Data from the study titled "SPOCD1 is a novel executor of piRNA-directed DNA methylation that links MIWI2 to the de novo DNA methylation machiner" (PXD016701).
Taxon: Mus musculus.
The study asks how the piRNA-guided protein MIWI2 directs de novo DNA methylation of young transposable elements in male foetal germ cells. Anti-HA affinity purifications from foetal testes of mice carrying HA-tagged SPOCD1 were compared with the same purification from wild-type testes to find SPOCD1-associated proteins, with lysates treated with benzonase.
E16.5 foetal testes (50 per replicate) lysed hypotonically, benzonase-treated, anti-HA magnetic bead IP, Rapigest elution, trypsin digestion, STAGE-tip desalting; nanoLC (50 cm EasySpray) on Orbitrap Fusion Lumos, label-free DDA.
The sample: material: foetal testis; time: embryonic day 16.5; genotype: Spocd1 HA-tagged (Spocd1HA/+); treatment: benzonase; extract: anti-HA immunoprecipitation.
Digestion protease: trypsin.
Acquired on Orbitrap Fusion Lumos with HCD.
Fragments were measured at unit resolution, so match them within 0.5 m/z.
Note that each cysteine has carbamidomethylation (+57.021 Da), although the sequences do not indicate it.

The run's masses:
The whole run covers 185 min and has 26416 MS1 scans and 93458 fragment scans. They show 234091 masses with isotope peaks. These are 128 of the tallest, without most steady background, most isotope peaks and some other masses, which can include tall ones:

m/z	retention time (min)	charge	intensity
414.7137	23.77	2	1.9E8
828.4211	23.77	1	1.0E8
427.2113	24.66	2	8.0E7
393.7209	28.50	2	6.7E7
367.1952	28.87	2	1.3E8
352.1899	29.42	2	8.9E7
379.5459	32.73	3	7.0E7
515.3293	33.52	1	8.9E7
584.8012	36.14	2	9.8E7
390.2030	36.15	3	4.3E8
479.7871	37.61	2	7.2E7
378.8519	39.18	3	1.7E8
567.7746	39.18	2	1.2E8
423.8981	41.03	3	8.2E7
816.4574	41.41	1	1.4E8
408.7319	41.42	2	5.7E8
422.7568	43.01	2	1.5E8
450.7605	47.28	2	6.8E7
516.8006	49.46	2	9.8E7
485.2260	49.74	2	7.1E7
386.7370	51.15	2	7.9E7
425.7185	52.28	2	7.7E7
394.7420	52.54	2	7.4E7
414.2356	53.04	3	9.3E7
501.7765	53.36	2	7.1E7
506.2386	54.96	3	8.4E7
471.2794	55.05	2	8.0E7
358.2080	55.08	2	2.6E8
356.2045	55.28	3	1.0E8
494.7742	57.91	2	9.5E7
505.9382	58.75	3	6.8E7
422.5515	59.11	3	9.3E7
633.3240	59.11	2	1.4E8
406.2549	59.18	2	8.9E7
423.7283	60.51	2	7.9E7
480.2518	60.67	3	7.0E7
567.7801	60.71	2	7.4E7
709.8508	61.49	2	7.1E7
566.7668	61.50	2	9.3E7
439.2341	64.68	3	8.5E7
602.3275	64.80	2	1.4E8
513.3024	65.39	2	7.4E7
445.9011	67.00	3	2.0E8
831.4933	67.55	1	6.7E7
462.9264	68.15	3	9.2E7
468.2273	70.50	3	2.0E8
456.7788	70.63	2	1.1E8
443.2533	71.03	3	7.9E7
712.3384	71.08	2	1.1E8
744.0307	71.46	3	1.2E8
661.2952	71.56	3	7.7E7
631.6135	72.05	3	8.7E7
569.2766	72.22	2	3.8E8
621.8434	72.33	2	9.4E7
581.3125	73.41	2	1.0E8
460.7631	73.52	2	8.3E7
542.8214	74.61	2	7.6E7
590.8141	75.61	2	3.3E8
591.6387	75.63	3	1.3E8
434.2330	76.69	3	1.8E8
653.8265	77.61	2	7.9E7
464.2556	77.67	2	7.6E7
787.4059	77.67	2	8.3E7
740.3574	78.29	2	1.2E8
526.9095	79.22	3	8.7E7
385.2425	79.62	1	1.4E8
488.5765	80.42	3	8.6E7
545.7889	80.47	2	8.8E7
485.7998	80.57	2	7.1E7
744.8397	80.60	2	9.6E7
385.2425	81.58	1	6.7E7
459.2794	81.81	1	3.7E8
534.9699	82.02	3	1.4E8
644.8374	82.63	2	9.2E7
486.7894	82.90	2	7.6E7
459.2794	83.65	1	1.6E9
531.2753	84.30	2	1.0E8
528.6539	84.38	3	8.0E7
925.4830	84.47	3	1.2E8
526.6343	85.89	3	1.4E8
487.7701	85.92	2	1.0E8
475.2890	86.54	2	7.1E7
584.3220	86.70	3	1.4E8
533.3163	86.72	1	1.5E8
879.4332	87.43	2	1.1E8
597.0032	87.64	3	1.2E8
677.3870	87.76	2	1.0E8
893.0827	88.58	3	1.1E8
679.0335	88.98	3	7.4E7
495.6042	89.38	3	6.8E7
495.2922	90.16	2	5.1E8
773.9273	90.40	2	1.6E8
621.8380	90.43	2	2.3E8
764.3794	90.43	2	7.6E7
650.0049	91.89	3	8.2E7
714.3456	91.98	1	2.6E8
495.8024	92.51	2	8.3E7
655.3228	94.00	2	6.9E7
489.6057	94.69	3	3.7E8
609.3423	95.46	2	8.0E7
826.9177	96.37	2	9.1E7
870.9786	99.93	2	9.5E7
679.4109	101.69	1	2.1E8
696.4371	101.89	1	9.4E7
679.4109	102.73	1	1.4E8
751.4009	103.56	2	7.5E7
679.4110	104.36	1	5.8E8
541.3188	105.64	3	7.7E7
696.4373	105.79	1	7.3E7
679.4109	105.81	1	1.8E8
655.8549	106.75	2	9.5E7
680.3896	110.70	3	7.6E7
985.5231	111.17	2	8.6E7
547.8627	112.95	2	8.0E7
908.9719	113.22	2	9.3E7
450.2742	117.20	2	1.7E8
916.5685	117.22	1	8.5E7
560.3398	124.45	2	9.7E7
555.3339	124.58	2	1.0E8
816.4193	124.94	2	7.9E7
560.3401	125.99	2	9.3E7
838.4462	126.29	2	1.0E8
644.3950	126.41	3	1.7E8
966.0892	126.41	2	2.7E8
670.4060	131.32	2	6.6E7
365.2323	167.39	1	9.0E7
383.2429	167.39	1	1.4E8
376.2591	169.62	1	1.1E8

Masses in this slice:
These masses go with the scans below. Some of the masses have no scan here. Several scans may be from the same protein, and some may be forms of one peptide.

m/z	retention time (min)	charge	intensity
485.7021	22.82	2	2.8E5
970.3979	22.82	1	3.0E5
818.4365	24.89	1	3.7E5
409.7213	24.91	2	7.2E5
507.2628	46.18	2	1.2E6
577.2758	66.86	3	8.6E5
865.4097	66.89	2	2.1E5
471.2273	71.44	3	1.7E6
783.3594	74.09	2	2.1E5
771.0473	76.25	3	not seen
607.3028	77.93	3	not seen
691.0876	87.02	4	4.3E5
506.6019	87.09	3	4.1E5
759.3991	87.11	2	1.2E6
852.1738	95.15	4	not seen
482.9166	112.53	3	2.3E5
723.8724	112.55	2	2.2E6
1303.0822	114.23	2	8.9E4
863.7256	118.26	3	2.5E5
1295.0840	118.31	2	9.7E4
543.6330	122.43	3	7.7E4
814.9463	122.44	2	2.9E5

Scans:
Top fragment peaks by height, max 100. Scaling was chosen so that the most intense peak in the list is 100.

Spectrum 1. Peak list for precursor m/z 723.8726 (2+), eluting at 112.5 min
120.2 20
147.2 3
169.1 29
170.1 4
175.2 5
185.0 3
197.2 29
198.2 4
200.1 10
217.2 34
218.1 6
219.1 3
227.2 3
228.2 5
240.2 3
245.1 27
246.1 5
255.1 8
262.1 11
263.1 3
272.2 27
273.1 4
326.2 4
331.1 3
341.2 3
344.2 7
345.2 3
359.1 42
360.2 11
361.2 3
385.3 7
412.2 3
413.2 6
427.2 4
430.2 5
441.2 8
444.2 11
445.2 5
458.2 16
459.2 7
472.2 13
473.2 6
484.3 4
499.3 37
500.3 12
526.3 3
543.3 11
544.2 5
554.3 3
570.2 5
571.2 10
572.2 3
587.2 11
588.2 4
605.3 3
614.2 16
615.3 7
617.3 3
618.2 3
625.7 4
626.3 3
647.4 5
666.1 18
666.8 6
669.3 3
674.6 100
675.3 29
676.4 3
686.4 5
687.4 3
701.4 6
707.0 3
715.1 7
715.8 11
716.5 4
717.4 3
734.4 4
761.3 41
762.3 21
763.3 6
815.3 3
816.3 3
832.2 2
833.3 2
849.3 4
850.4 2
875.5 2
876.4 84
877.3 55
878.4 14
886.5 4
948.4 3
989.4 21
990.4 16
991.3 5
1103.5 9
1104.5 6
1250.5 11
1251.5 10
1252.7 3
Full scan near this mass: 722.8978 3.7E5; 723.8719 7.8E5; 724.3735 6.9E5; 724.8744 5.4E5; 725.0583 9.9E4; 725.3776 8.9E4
What each peak is: y1 = 175.2; y2 = 272.2; y3 = 385.3; y4 = 499.3; y5 = 614.2; y6 = 761.3; y7 = 876.4; y8 = 989.4; y9 = 1103.5; y10 = 1250.5; y11++ = 674.6; b2 = 197.2; b3 = 344.2; b4 = 458.2; b5 = 571.2; b6 = 686.4; b8 = 948.4; y2-NH3 = 255.1; b3-H2O = 326.2; b4-NH3 = 441.2; b5-NH3 = 554.3; b6-NH3 = 669.3; b7-H2O = 815.3; b7-NH3 = 816.3; a2 = 169.1; a4 = 430.2; a5 = 543.3; p-NH3++ = 715.8; imm. F = 120.2; b4 isotope = 459.2; y4 isotope = 500.3; b5 isotope = 572.2; y5 isotope = 615.3; b6 isotope = 687.4; y6 isotope = 762.3; y7 isotope = 877.3; y8 isotope = 990.4; y9 isotope = 1104.5; y10 isotope = 1251.5
Proposed peptide: VPFNIDFDNLPR
Estimated probability: 0.99
From: E3 ubiquitin-protein ligase RNF213 (Rnf213, E9Q555)

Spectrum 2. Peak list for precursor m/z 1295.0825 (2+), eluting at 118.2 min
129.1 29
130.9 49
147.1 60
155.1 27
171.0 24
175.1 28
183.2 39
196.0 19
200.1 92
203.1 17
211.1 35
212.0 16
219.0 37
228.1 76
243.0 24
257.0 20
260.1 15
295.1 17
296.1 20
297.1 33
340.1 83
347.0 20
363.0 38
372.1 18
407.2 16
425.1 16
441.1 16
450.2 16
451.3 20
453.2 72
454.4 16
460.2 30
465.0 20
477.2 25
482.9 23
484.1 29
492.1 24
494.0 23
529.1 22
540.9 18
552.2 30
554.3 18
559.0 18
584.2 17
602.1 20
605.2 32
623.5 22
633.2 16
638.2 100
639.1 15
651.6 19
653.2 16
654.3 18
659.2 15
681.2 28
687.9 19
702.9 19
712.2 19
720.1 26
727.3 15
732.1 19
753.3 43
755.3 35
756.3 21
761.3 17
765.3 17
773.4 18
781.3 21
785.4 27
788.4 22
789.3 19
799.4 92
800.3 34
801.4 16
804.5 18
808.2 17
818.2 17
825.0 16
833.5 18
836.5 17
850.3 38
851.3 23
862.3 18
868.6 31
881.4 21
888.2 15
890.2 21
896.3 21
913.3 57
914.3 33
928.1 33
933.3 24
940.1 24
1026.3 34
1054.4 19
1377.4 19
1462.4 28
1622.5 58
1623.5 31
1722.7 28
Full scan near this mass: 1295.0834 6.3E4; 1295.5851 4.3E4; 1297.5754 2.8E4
What each peak is: y1 = 175.1; y3 = 407.2; y4 = 494.0; y6 = 638.2; y7 = 753.3; y8 = 913.3; y9 = 1026.3; y13 = 1462.4; y14 = 1622.5; b2 = 228.1; b7 = 755.3; b8 = 868.6; y4-NH3 = 477.2; y8-NH3 = 896.3; b2-NH3 = 211.1; b3-H2O = 297.1; b8-H2O = 850.3; a2 = 200.1; a7 = 727.3; y6 isotope = 639.1; b7 isotope = 756.3; y8 isotope = 914.3; y14 isotope = 1623.5
Proposed peptide: NLSTPLELVCSEGYLCDSGSMTR
Estimated probability: 0.99
From: E3 ubiquitin-protein ligase RNF213 (Rnf213, E9Q555)

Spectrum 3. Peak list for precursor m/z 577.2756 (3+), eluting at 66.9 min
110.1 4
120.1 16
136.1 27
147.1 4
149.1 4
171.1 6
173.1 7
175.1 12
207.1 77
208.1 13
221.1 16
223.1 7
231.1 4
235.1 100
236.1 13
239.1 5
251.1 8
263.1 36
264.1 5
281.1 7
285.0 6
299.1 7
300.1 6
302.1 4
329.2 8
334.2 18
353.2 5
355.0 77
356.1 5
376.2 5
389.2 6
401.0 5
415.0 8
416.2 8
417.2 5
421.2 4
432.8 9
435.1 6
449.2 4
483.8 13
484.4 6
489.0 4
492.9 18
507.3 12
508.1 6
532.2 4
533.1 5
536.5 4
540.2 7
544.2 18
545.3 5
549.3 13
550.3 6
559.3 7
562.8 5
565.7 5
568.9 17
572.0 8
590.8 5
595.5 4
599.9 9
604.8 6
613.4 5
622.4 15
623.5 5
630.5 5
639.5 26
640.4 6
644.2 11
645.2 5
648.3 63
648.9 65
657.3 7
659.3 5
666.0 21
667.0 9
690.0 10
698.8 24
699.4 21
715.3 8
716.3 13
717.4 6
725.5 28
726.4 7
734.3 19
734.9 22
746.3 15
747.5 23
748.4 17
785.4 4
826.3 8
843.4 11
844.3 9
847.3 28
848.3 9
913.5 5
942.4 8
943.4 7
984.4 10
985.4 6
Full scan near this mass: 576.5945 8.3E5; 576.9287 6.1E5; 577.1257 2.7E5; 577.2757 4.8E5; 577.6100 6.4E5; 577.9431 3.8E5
What each peak is: y1 = 175.1; y3 = 329.2; y5 = 544.2; y6 = 659.3; y8 = 847.3; y10++ = 549.3; y11++ = 599.9; y12++ = 648.3; y12+++ = 432.8; y13++ = 698.8; y14++ = 734.3; b2 = 263.1; b3 = 334.2; b4 = 435.1; b5 = 532.2; y14-H2O++ = 725.5; a2 = 235.1; b9-H2O++ or y9-H2O++ = 483.8; y9++ or b9++ = 492.9; y7 or b7 = 746.3; y9 or b9 = 984.4; imm. F = 120.1; y5 isotope = 545.3; y8 isotope = 848.3
Proposed peptide: DFATPTLHTSDQSPGR
Estimated probability: 0.99
From: E3 ubiquitin-protein ligase RNF213 (Rnf213, E9Q555)

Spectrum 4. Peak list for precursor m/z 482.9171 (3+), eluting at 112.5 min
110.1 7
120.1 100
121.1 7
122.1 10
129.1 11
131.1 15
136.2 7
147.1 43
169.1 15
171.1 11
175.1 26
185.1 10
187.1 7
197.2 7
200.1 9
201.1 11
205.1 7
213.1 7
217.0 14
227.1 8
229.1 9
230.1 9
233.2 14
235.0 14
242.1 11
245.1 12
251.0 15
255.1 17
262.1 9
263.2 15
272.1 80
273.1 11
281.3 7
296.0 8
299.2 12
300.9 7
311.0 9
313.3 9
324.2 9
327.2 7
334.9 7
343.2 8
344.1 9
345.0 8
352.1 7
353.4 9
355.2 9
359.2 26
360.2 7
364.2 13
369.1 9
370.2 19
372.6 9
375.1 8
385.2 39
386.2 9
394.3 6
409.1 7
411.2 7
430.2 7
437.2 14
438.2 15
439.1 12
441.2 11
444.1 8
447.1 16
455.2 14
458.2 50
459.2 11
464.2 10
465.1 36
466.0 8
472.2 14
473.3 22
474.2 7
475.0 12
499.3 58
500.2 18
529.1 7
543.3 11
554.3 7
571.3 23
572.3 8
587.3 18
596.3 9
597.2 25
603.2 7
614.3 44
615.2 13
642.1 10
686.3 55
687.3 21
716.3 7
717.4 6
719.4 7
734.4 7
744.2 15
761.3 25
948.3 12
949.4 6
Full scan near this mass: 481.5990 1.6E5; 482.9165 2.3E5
Same neutral mass as scan 1, in a different charge state and at about the same time. Shared peaks include that scan's b6, b8, y1, y2, y3, y4, y5 and y6.
What each peak is: y1 = 175.1; y2 = 272.1; y3 = 385.2; y4 = 499.3; y5 = 614.3; y6 = 761.3; b2 = 197.2; b3 = 344.1; b4 = 458.2; b5 = 571.3; b6 = 686.3; b8 = 948.3; y2-NH3 = 255.1; y5-H2O = 596.3; y5-NH3 = 597.2; b4-NH3 = 441.2; b5-NH3 = 554.3; a2 = 169.1; a5 or y9-H2O++ = 543.3; imm. F = 120.1; y3 isotope = 386.2; b4 isotope = 459.2; y4 isotope = 500.2; b5 isotope = 572.3; y5 isotope = 615.2; b6 isotope = 687.3; b8 isotope = 949.4
Proposed peptide: VPFNIDFDNLPR
Estimated probability: 0.99
From: E3 ubiquitin-protein ligase RNF213 (Rnf213, E9Q555)

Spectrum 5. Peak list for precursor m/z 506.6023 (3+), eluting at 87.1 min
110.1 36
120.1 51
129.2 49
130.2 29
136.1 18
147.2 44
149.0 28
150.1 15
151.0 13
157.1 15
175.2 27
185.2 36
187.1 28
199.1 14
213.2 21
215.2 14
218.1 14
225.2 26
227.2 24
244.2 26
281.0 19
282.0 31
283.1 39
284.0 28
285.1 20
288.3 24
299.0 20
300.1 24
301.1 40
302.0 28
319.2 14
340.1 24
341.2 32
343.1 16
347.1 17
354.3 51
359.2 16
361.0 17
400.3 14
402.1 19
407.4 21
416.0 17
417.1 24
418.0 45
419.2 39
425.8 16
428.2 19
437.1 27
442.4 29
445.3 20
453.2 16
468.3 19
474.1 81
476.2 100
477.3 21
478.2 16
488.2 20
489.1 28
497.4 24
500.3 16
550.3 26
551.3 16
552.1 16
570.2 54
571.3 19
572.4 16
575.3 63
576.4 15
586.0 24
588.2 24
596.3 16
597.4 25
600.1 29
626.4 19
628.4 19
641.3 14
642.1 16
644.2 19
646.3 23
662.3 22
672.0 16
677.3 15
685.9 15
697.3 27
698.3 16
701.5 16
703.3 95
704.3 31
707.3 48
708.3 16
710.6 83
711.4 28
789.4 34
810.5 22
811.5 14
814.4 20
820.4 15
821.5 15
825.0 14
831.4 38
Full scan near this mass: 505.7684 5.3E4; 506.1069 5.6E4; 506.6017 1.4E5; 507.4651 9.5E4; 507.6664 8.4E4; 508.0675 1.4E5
What each peak is: y1 = 175.2; y3 = 419.2; y4 = 476.2; y5 = 575.3; y6 = 646.3; y7 = 703.3; y8 = 831.4; b2 = 213.2; b3 = 341.2; b4 = 428.2; b5 = 588.2; b11++ = 550.3; b5-H2O = 570.2; a2 = 185.2; y2 or y5++ = 288.3; y4 isotope = 477.3; y5 isotope = 576.4; y7 isotope = 704.3
Proposed peptide: LVQSCVQGAVGMLR
Estimated probability: 0.99
From: E3 ubiquitin-protein ligase RNF213 (Rnf213, E9Q555)

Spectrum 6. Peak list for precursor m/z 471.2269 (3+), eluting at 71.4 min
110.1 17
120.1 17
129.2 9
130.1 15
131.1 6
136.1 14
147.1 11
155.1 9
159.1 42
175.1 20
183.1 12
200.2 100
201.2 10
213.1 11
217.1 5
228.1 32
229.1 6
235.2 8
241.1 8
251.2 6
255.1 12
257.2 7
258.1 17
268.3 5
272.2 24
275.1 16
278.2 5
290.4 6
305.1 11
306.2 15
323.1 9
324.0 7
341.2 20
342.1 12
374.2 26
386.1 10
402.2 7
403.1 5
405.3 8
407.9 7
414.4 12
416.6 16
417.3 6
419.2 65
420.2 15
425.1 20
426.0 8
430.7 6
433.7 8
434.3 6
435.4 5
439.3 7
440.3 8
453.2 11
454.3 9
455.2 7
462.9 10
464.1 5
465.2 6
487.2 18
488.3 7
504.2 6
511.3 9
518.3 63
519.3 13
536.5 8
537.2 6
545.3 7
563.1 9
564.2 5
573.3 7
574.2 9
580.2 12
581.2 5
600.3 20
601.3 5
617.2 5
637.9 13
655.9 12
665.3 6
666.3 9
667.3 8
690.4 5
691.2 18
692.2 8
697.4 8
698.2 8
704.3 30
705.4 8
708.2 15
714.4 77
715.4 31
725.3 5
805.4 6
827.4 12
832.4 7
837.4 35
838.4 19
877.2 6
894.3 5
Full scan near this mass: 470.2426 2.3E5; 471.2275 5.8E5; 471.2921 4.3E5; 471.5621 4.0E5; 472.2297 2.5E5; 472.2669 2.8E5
What each peak is: y1 = 175.1; y2 = 272.2; y3 = 419.2; y4 = 518.3; y5 = 704.3; y6 = 832.4; y8++ = 545.3; b3 = 323.1; b5 = 580.2; b6 = 708.2; b7 = 894.3; y2-NH3 = 255.1; b3-H2O = 305.1; b3-NH3 = 306.2; imm. H = 110.1; imm. F = 120.1; imm. W = 159.1; y4 isotope = 519.3; b5 isotope = 581.2; y5 isotope = 705.4
Proposed peptide: QGHPCQWVFPR
Estimated probability: 0.99
From: E3 ubiquitin-protein ligase RNF213 (Rnf213, E9Q555)

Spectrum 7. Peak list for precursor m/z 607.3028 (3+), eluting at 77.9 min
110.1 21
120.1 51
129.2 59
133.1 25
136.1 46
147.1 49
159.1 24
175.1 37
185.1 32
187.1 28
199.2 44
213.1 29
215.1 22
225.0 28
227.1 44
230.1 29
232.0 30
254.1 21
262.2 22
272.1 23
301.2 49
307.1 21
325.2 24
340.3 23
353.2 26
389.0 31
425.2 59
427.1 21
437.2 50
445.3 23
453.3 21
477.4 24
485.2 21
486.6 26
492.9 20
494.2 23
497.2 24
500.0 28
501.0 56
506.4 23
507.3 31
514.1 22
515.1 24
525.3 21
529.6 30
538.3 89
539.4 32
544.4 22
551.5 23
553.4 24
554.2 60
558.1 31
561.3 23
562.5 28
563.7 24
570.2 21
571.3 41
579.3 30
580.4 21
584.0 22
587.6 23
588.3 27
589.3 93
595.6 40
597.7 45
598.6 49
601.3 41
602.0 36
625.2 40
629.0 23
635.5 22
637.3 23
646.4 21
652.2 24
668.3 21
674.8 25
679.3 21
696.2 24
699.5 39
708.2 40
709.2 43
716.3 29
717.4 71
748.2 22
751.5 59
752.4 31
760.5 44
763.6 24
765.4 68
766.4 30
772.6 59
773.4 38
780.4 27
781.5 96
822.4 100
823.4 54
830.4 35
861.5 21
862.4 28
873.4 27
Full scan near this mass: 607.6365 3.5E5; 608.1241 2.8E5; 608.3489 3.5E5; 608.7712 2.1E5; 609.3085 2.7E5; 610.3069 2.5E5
What each peak is: y1 = 175.1; y2 = 262.2; y3 = 425.2; y4 = 538.3; y7 = 765.4; y8 = 822.4; y12++ = 598.6; y16++ = 760.5; b4 = 301.2; b7 = 554.2; b9 = 696.2; b12++ = 500.0; b6-H2O = 437.2; a6 = 427.1; p-H2O+++ = 601.3; imm. Y = 136.1; y4 isotope = 539.4; y7 isotope = 766.4
Proposed peptide: AGGDPGVAASNTGGGLLYSR
Estimated probability: 0.99
From: Krueppel-like factor 4 (Klf4, Q60793)

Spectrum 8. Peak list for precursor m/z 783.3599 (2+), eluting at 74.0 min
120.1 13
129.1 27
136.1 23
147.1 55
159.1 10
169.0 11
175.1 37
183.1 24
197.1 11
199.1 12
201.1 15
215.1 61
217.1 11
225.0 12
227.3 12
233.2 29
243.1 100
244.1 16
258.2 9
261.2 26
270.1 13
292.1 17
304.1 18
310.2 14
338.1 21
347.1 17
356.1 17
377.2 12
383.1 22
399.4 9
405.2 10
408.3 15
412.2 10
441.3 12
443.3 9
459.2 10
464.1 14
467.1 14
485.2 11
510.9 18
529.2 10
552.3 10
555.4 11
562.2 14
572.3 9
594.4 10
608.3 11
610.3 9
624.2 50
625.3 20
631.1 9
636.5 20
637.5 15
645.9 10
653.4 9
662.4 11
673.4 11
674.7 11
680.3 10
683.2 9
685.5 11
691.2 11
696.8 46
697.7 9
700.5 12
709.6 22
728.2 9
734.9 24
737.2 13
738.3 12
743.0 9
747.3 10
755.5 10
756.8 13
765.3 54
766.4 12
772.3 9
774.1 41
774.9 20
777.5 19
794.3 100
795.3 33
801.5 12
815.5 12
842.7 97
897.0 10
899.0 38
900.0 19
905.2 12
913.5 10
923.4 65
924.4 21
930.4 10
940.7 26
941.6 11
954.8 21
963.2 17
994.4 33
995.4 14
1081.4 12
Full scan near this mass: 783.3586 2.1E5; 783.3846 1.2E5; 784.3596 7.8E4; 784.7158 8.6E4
What each peak is: y1 = 175.1; y3 = 377.2; y4 = 464.1; y5 = 624.2; y6 = 737.2; y7 = 794.3; y8 = 923.4; y9 = 994.4; y10 = 1081.4; y12++ = 662.4; b2 = 243.1; b3 = 356.1; b4 = 485.2; b5 = 572.3; b7 = 772.3; b2-H2O = 225.0; b3-H2O = 338.1; a2 = 215.1; p-H2O++ = 774.1; y7 isotope = 795.3; y9 isotope = 995.4
Proposed peptide: ELIESAEGICSSDR
Estimated probability: 0.99
From: E3 ubiquitin-protein ligase RNF213 (Rnf213, E9Q555)

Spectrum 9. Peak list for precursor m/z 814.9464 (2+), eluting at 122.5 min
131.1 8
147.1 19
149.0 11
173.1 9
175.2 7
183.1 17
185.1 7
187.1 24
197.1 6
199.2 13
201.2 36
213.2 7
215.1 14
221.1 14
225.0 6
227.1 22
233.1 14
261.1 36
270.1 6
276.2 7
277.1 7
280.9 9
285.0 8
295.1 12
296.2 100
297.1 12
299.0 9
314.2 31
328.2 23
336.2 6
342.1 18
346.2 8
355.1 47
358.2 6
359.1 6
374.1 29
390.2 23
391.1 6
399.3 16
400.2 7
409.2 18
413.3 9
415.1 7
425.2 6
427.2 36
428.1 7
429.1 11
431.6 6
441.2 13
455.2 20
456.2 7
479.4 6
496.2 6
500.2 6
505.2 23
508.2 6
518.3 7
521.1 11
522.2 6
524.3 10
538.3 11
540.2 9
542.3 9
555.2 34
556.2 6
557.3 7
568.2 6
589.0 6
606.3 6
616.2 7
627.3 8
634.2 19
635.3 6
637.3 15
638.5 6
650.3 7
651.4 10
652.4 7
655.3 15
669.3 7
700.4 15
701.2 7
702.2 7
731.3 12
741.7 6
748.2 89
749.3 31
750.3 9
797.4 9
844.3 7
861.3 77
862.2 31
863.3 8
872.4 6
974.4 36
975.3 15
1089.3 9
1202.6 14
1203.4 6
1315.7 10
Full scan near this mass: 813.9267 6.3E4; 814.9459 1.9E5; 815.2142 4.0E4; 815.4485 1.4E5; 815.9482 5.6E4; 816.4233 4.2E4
What each peak is: y1 = 175.2; y2 = 276.2; y3 = 390.2; y4 = 505.2; y5 = 634.2; y6 = 748.2; y7 = 861.3; y8 = 974.4; y9 = 1089.3; y10 = 1202.6; y11 = 1315.7; b2 = 201.2; b3 = 314.2; b4 = 427.2; b5 = 540.2; b6 = 655.3; y5-H2O = 616.2; y6-NH3 = 731.3; y7-NH3 = 844.3; b2-H2O = 183.1; b3-H2O = 296.2; b4-H2O = 409.2; b6-H2O = 637.3; a2 = 173.1; a4 = 399.3; a6 = 627.3; y3 isotope = 391.1; b4 isotope = 428.1; y5 isotope = 635.3; b6-H2O isotope = 638.5; y6 isotope = 749.3; y7 isotope = 862.2; y8 isotope = 975.3
Proposed peptide: VTILLDLLNEDNTR
Estimated probability: 0.99
From: E3 ubiquitin-protein ligase RNF213 (Rnf213, E9Q555)

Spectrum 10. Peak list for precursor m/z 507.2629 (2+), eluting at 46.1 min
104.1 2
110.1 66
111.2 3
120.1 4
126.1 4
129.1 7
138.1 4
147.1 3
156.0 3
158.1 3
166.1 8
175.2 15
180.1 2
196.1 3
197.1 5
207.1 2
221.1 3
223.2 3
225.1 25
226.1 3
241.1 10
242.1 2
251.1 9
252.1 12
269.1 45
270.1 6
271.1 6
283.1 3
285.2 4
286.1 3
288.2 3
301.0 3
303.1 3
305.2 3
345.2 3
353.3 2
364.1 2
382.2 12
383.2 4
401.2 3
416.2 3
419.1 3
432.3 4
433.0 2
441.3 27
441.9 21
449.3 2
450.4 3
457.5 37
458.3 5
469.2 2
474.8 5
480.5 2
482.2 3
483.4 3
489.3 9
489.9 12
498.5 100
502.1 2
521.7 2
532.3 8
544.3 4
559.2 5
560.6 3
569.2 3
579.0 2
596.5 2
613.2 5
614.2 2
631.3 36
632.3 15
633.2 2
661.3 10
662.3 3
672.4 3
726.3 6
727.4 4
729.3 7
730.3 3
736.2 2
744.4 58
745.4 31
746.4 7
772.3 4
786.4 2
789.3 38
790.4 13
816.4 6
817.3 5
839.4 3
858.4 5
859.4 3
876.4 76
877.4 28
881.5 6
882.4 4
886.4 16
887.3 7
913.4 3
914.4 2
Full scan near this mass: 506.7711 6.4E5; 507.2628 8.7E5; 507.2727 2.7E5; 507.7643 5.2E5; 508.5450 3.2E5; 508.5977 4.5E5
What each peak is: y1 = 175.2; y2 = 288.2; y3 = 401.2; y4 = 532.3; y5 = 661.3; y6 = 789.3; y7 = 876.4; b2 = 225.1; b4 = 482.2; b5 = 613.2; b6 = 726.3; b7 = 839.4; y7-H2O = 858.4; b2-H2O = 207.1; a2 = 197.1; p-H2O++ = 498.5; imm. M = 104.1; b5 isotope = 614.2; y5 isotope = 662.3; y6 isotope = 790.4; y7 isotope = 877.4
Proposed peptide: HSQEMILR
Estimated probability: 0.99
From: E3 ubiquitin-protein ligase RNF213 (Rnf213, E9Q555)

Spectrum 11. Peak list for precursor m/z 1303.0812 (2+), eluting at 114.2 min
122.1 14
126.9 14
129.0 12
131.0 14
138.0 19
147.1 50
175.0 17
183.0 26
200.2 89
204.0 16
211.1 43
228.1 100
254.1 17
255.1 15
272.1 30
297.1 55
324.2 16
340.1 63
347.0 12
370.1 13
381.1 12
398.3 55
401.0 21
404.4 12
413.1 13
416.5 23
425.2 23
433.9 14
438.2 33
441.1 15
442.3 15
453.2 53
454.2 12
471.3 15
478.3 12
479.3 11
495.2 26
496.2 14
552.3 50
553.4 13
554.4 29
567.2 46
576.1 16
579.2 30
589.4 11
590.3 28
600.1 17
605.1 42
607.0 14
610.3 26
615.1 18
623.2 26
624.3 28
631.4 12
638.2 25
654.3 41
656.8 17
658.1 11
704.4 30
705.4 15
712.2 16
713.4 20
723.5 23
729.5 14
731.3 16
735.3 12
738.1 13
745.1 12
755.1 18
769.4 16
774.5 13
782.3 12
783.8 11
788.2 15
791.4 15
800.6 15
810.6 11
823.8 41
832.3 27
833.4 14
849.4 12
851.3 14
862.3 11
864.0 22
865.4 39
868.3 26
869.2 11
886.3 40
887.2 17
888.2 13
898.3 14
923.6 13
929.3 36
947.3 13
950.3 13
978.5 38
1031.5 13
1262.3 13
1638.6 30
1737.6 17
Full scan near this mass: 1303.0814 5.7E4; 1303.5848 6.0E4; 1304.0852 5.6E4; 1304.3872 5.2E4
Compared with scan 2, this peptide measures about 16.00 Da heavier. The peaks in common include that scan's b2 and y1. Shifted by that mass: that scan's y6 to 654.3, y7 to 769.4, y8 to 929.3, y14 to 1638.6.
What each peak is: y1 = 175.0; y5 = 567.2; y6 = 654.3; y7 = 769.4; y8 = 929.3; y11 = 1262.3; y14 = 1638.6; y15 = 1737.6; b2 = 228.1; b2-NH3 = 211.1; b3-H2O = 297.1; b5-H2O = 495.2; a2 = 200.2
Proposed peptide: NLSTPLELVCSEGYLCDSGSM[+15.9949]TR
Estimated probability: 0.99
From: E3 ubiquitin-protein ligase RNF213 (Rnf213, E9Q555)

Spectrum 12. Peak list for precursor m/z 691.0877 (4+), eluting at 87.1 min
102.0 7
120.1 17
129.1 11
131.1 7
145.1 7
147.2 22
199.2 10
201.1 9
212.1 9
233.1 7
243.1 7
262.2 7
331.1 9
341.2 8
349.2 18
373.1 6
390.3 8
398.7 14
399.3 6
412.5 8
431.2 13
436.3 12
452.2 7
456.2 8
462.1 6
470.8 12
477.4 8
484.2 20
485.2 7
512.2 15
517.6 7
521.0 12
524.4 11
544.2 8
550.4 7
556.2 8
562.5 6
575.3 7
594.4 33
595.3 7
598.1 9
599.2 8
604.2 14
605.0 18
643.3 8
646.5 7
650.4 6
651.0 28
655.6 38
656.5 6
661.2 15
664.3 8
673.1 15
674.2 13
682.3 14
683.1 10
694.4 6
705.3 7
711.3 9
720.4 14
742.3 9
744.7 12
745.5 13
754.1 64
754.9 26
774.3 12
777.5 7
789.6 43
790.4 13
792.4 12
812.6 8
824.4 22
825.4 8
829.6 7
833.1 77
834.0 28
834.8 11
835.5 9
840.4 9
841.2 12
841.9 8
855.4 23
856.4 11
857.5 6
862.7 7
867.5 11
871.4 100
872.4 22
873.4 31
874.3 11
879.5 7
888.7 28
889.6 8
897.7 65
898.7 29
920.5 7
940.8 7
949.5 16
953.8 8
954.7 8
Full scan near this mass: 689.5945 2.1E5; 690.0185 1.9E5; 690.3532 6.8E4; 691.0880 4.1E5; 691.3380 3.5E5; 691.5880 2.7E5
What each peak is: y1 = 147.2; y2 = 262.2; y3 = 390.3; y7 = 873.4; y9++ = 524.4; y13++ = 754.1; y14++ = 789.6; y15++ = 833.1; y16++ = 897.7; y17++ = 953.8; b2 = 145.1; b7 = 742.3; b8 = 855.4; y1-H2O = 129.1; y3-NH3 = 373.1; b8 isotope = 856.4; y7 isotope = 874.3
Proposed peptide: GSPNEKELIESAEGICSSDRLVQDK
Estimated probability: 0.99
From: E3 ubiquitin-protein ligase RNF213 (Rnf213, E9Q555)

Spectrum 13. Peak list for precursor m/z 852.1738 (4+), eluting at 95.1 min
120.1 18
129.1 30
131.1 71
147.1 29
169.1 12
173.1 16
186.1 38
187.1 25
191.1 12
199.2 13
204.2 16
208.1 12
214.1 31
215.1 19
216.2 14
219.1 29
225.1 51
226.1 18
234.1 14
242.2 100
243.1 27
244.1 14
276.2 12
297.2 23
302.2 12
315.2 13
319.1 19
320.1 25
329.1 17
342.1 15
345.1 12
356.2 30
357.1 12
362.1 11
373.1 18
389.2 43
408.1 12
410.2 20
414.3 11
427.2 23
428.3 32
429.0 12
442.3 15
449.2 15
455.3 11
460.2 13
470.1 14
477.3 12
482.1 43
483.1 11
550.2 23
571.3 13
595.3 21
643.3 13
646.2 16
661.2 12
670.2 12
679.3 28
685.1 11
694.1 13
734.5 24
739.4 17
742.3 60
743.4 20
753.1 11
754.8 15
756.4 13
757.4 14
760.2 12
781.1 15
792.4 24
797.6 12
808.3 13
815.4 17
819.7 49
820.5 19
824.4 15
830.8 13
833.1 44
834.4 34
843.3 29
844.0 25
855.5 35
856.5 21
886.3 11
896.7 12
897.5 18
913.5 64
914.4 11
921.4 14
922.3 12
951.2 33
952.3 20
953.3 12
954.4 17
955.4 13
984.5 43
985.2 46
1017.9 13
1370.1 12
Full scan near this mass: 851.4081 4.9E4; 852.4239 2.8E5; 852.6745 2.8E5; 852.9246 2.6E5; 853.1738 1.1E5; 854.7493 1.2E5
What each peak is: y1 = 147.1; y2 = 234.1; y3 = 362.1; y4 = 449.2; y5 = 550.2; y6 = 679.3; y7 = 792.4; y8 = 921.4; y14++ = 833.1; y16++ = 954.4; y23+++ = 913.5; y24+++ = 951.2; b2 = 242.2; b3 = 356.2; b4 = 455.3; b7 = 756.4; b17++ = 984.5; y1-H2O = 129.1; y3-NH3 = 345.1; b7-NH3 = 739.4; a2 = 214.1; y4++ or b2-NH3 = 225.1; imm. F = 120.1
Proposed peptide: LQNVTISQLFKPEDKPEQEEMEIETSQSK
Estimated probability: 0.99
From: E3 ubiquitin-protein ligase RNF213 (Rnf213, E9Q555)

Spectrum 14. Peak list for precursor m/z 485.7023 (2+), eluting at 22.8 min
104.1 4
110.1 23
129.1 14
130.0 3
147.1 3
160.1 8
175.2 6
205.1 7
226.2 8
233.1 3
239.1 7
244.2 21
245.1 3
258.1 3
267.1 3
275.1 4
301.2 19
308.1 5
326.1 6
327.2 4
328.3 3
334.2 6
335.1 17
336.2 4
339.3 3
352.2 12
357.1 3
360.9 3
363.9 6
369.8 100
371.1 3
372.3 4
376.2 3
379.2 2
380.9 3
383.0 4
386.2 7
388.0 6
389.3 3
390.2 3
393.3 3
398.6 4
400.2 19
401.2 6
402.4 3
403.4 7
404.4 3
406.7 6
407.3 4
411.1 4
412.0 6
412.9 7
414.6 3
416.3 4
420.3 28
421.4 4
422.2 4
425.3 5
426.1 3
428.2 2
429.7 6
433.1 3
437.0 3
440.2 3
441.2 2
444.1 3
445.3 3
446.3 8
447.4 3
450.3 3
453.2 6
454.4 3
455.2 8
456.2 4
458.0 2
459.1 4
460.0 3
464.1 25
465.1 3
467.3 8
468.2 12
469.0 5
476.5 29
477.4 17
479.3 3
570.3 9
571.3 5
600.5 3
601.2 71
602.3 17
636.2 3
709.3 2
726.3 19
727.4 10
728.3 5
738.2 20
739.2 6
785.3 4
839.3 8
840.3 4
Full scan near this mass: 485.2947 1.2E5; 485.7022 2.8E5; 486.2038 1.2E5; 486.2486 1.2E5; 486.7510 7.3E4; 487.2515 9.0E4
What each peak is: y1 = 175.2; y2 = 335.1; y3 = 464.1; y4 = 601.2; y4++ = 301.2; y5 = 738.2; y5++ = 369.8; y6 = 839.3; y6++ = 420.3; b2 = 233.1; b5 = 636.2; b3-H2O = 352.2; a2 = 205.1; p-H2O++ = 476.5; imm. H = 110.1; y3 isotope = 465.1; y4 isotope = 602.3; y5 isotope = 739.2; y6 isotope = 840.3
Proposed peptide: MTHHECR
Estimated probability: 0.99
From: E3 ubiquitin-protein ligase RNF213 (Rnf213, E9Q555)

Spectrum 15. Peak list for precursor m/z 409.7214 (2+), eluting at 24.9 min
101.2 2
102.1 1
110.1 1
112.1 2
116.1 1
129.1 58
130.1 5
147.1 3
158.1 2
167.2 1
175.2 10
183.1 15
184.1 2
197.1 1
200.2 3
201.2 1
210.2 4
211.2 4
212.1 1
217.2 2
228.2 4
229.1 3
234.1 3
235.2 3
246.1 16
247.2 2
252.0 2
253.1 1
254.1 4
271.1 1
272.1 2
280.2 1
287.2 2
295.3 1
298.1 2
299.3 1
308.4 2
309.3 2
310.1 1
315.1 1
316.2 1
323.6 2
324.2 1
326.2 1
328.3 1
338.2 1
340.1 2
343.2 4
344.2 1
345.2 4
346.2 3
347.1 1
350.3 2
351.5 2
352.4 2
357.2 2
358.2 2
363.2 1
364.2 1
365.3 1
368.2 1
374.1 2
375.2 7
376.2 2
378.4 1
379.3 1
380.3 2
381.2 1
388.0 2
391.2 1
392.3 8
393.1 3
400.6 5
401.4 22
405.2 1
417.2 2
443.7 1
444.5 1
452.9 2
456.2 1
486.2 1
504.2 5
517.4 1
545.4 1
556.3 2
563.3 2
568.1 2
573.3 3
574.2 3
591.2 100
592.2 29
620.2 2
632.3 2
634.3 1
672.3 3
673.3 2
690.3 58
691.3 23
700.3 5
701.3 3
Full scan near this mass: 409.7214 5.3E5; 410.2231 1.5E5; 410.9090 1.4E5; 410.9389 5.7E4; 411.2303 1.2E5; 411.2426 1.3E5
What each peak is: y1 = 175.2; y2 = 246.1; y3 = 375.2; y4 = 504.2; y5 = 591.2; y6 = 690.3; b2 = 228.2; y1-NH3 = 158.1; y3-NH3 = 358.2; y6-H2O = 672.3; b2-H2O = 210.2; a2 = 200.2; y3 isotope = 376.2; y5 isotope = 592.2; y6 isotope = 691.3
Proposed peptide: KVSEEAR
Estimated probability: 0.99
From: E3 ubiquitin-protein ligase RNF213 (Rnf213, E9Q555)

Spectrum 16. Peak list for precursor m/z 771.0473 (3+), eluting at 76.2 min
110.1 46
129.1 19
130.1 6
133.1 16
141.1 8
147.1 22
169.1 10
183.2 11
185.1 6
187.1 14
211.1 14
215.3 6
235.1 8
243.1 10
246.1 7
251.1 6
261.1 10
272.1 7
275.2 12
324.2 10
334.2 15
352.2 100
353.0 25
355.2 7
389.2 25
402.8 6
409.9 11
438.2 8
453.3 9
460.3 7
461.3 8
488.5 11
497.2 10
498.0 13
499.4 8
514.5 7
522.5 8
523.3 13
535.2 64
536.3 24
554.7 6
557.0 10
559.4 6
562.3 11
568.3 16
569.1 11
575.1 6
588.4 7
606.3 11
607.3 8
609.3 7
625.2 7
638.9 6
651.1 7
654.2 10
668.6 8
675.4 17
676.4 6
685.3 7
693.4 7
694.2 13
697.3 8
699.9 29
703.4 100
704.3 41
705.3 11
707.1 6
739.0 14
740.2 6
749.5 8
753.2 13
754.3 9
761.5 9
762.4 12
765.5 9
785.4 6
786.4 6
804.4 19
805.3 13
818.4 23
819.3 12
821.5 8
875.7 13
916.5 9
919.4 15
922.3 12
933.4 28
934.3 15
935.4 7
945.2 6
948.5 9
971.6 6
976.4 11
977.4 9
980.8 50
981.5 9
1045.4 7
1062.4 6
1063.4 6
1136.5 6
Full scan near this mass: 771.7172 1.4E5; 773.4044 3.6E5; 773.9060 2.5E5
What each peak is: y1 = 147.1; y2 = 275.2; y3 = 438.2; y4 = 535.2; y5 = 606.3; y6 = 703.4; y7 = 818.4; y7++ = 409.9; y8 = 933.4; y9 = 1062.4; y12++ = 697.3; y17++ = 980.8; y17+++ = 654.2; y18+++ = 699.9; b3 = 352.2; b5 = 562.3; b6 = 675.4; b7 = 804.4; b7++ = 402.8; b8 = 919.4; b8++ = 460.3; b10 = 1136.5; b11++ = 625.2; y9-NH3 = 1045.4; b3-H2O = 334.2; a2 = 187.1; a3 = 324.2; imm. H = 110.1; b3 isotope = 353.0; y4 isotope = 536.3; b6 isotope = 676.4; y6 isotope = 704.3; y7 isotope = 819.3; y8 isotope = 934.3
Proposed peptide: TLHPLLEDGCIEDDPAPYKK
Estimated probability: 0.99
From: E3 ubiquitin-protein ligase RNF213 (Rnf213, E9Q555)

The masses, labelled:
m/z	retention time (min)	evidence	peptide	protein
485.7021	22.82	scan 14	MTHHECR	Rnf213
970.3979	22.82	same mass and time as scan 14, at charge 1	MTHHECR	Rnf213
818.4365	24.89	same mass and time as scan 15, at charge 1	KVSEEAR	Rnf213
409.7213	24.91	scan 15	KVSEEAR	Rnf213
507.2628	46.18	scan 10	HSQEMILR	Rnf213
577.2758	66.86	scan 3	DFATPTLHTSDQSPGR	Rnf213
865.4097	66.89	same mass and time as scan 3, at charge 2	DFATPTLHTSDQSPGR	Rnf213
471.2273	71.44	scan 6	QGHPCQWVFPR	Rnf213
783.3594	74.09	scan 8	ELIESAEGICSSDR	Rnf213
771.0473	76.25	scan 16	TLHPLLEDGCIEDDPAPYKK	Rnf213
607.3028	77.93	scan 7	AGGDPGVAASNTGGGLLYSR	Klf4
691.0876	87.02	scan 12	GSPNEKELIESAEGICSSDRLVQDK	Rnf213
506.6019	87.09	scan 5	LVQSCVQGAVGMLR	Rnf213
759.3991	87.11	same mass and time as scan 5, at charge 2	LVQSCVQGAVGMLR	Rnf213
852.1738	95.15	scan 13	LQNVTISQLFKPEDKPEQEEMEIETSQSK	Rnf213
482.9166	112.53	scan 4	VPFNIDFDNLPR	Rnf213
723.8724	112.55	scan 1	VPFNIDFDNLPR	Rnf213
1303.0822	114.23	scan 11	NLSTPLELVCSEGYLCDSGSM[+15.9949]TR	Rnf213
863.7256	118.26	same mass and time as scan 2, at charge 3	NLSTPLELVCSEGYLCDSGSMTR	Rnf213
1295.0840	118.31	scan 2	NLSTPLELVCSEGYLCDSGSMTR	Rnf213
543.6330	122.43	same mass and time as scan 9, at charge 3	VTILLDLLNEDNTR	Rnf213
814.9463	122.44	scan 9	VTILLDLLNEDNTR	Rnf213

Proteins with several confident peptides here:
- Scans 1, 2, 3, 4, 5, 6, 8, 9, 10, 11, 12, 13, 14, 15 and 16: 13 peptides of E3 ubiquitin-protein ligase RNF213 (Rnf213, E9Q555). These scans cover residues 2222-2237, 2320-2331, 2491-2498, 2820-2839, 2864-2888, 3208-3214, 3265-3271, 3417-3445, 3480-3493, 3506-3519, 3838-3860 and 4247-4257 of its 5148 residues.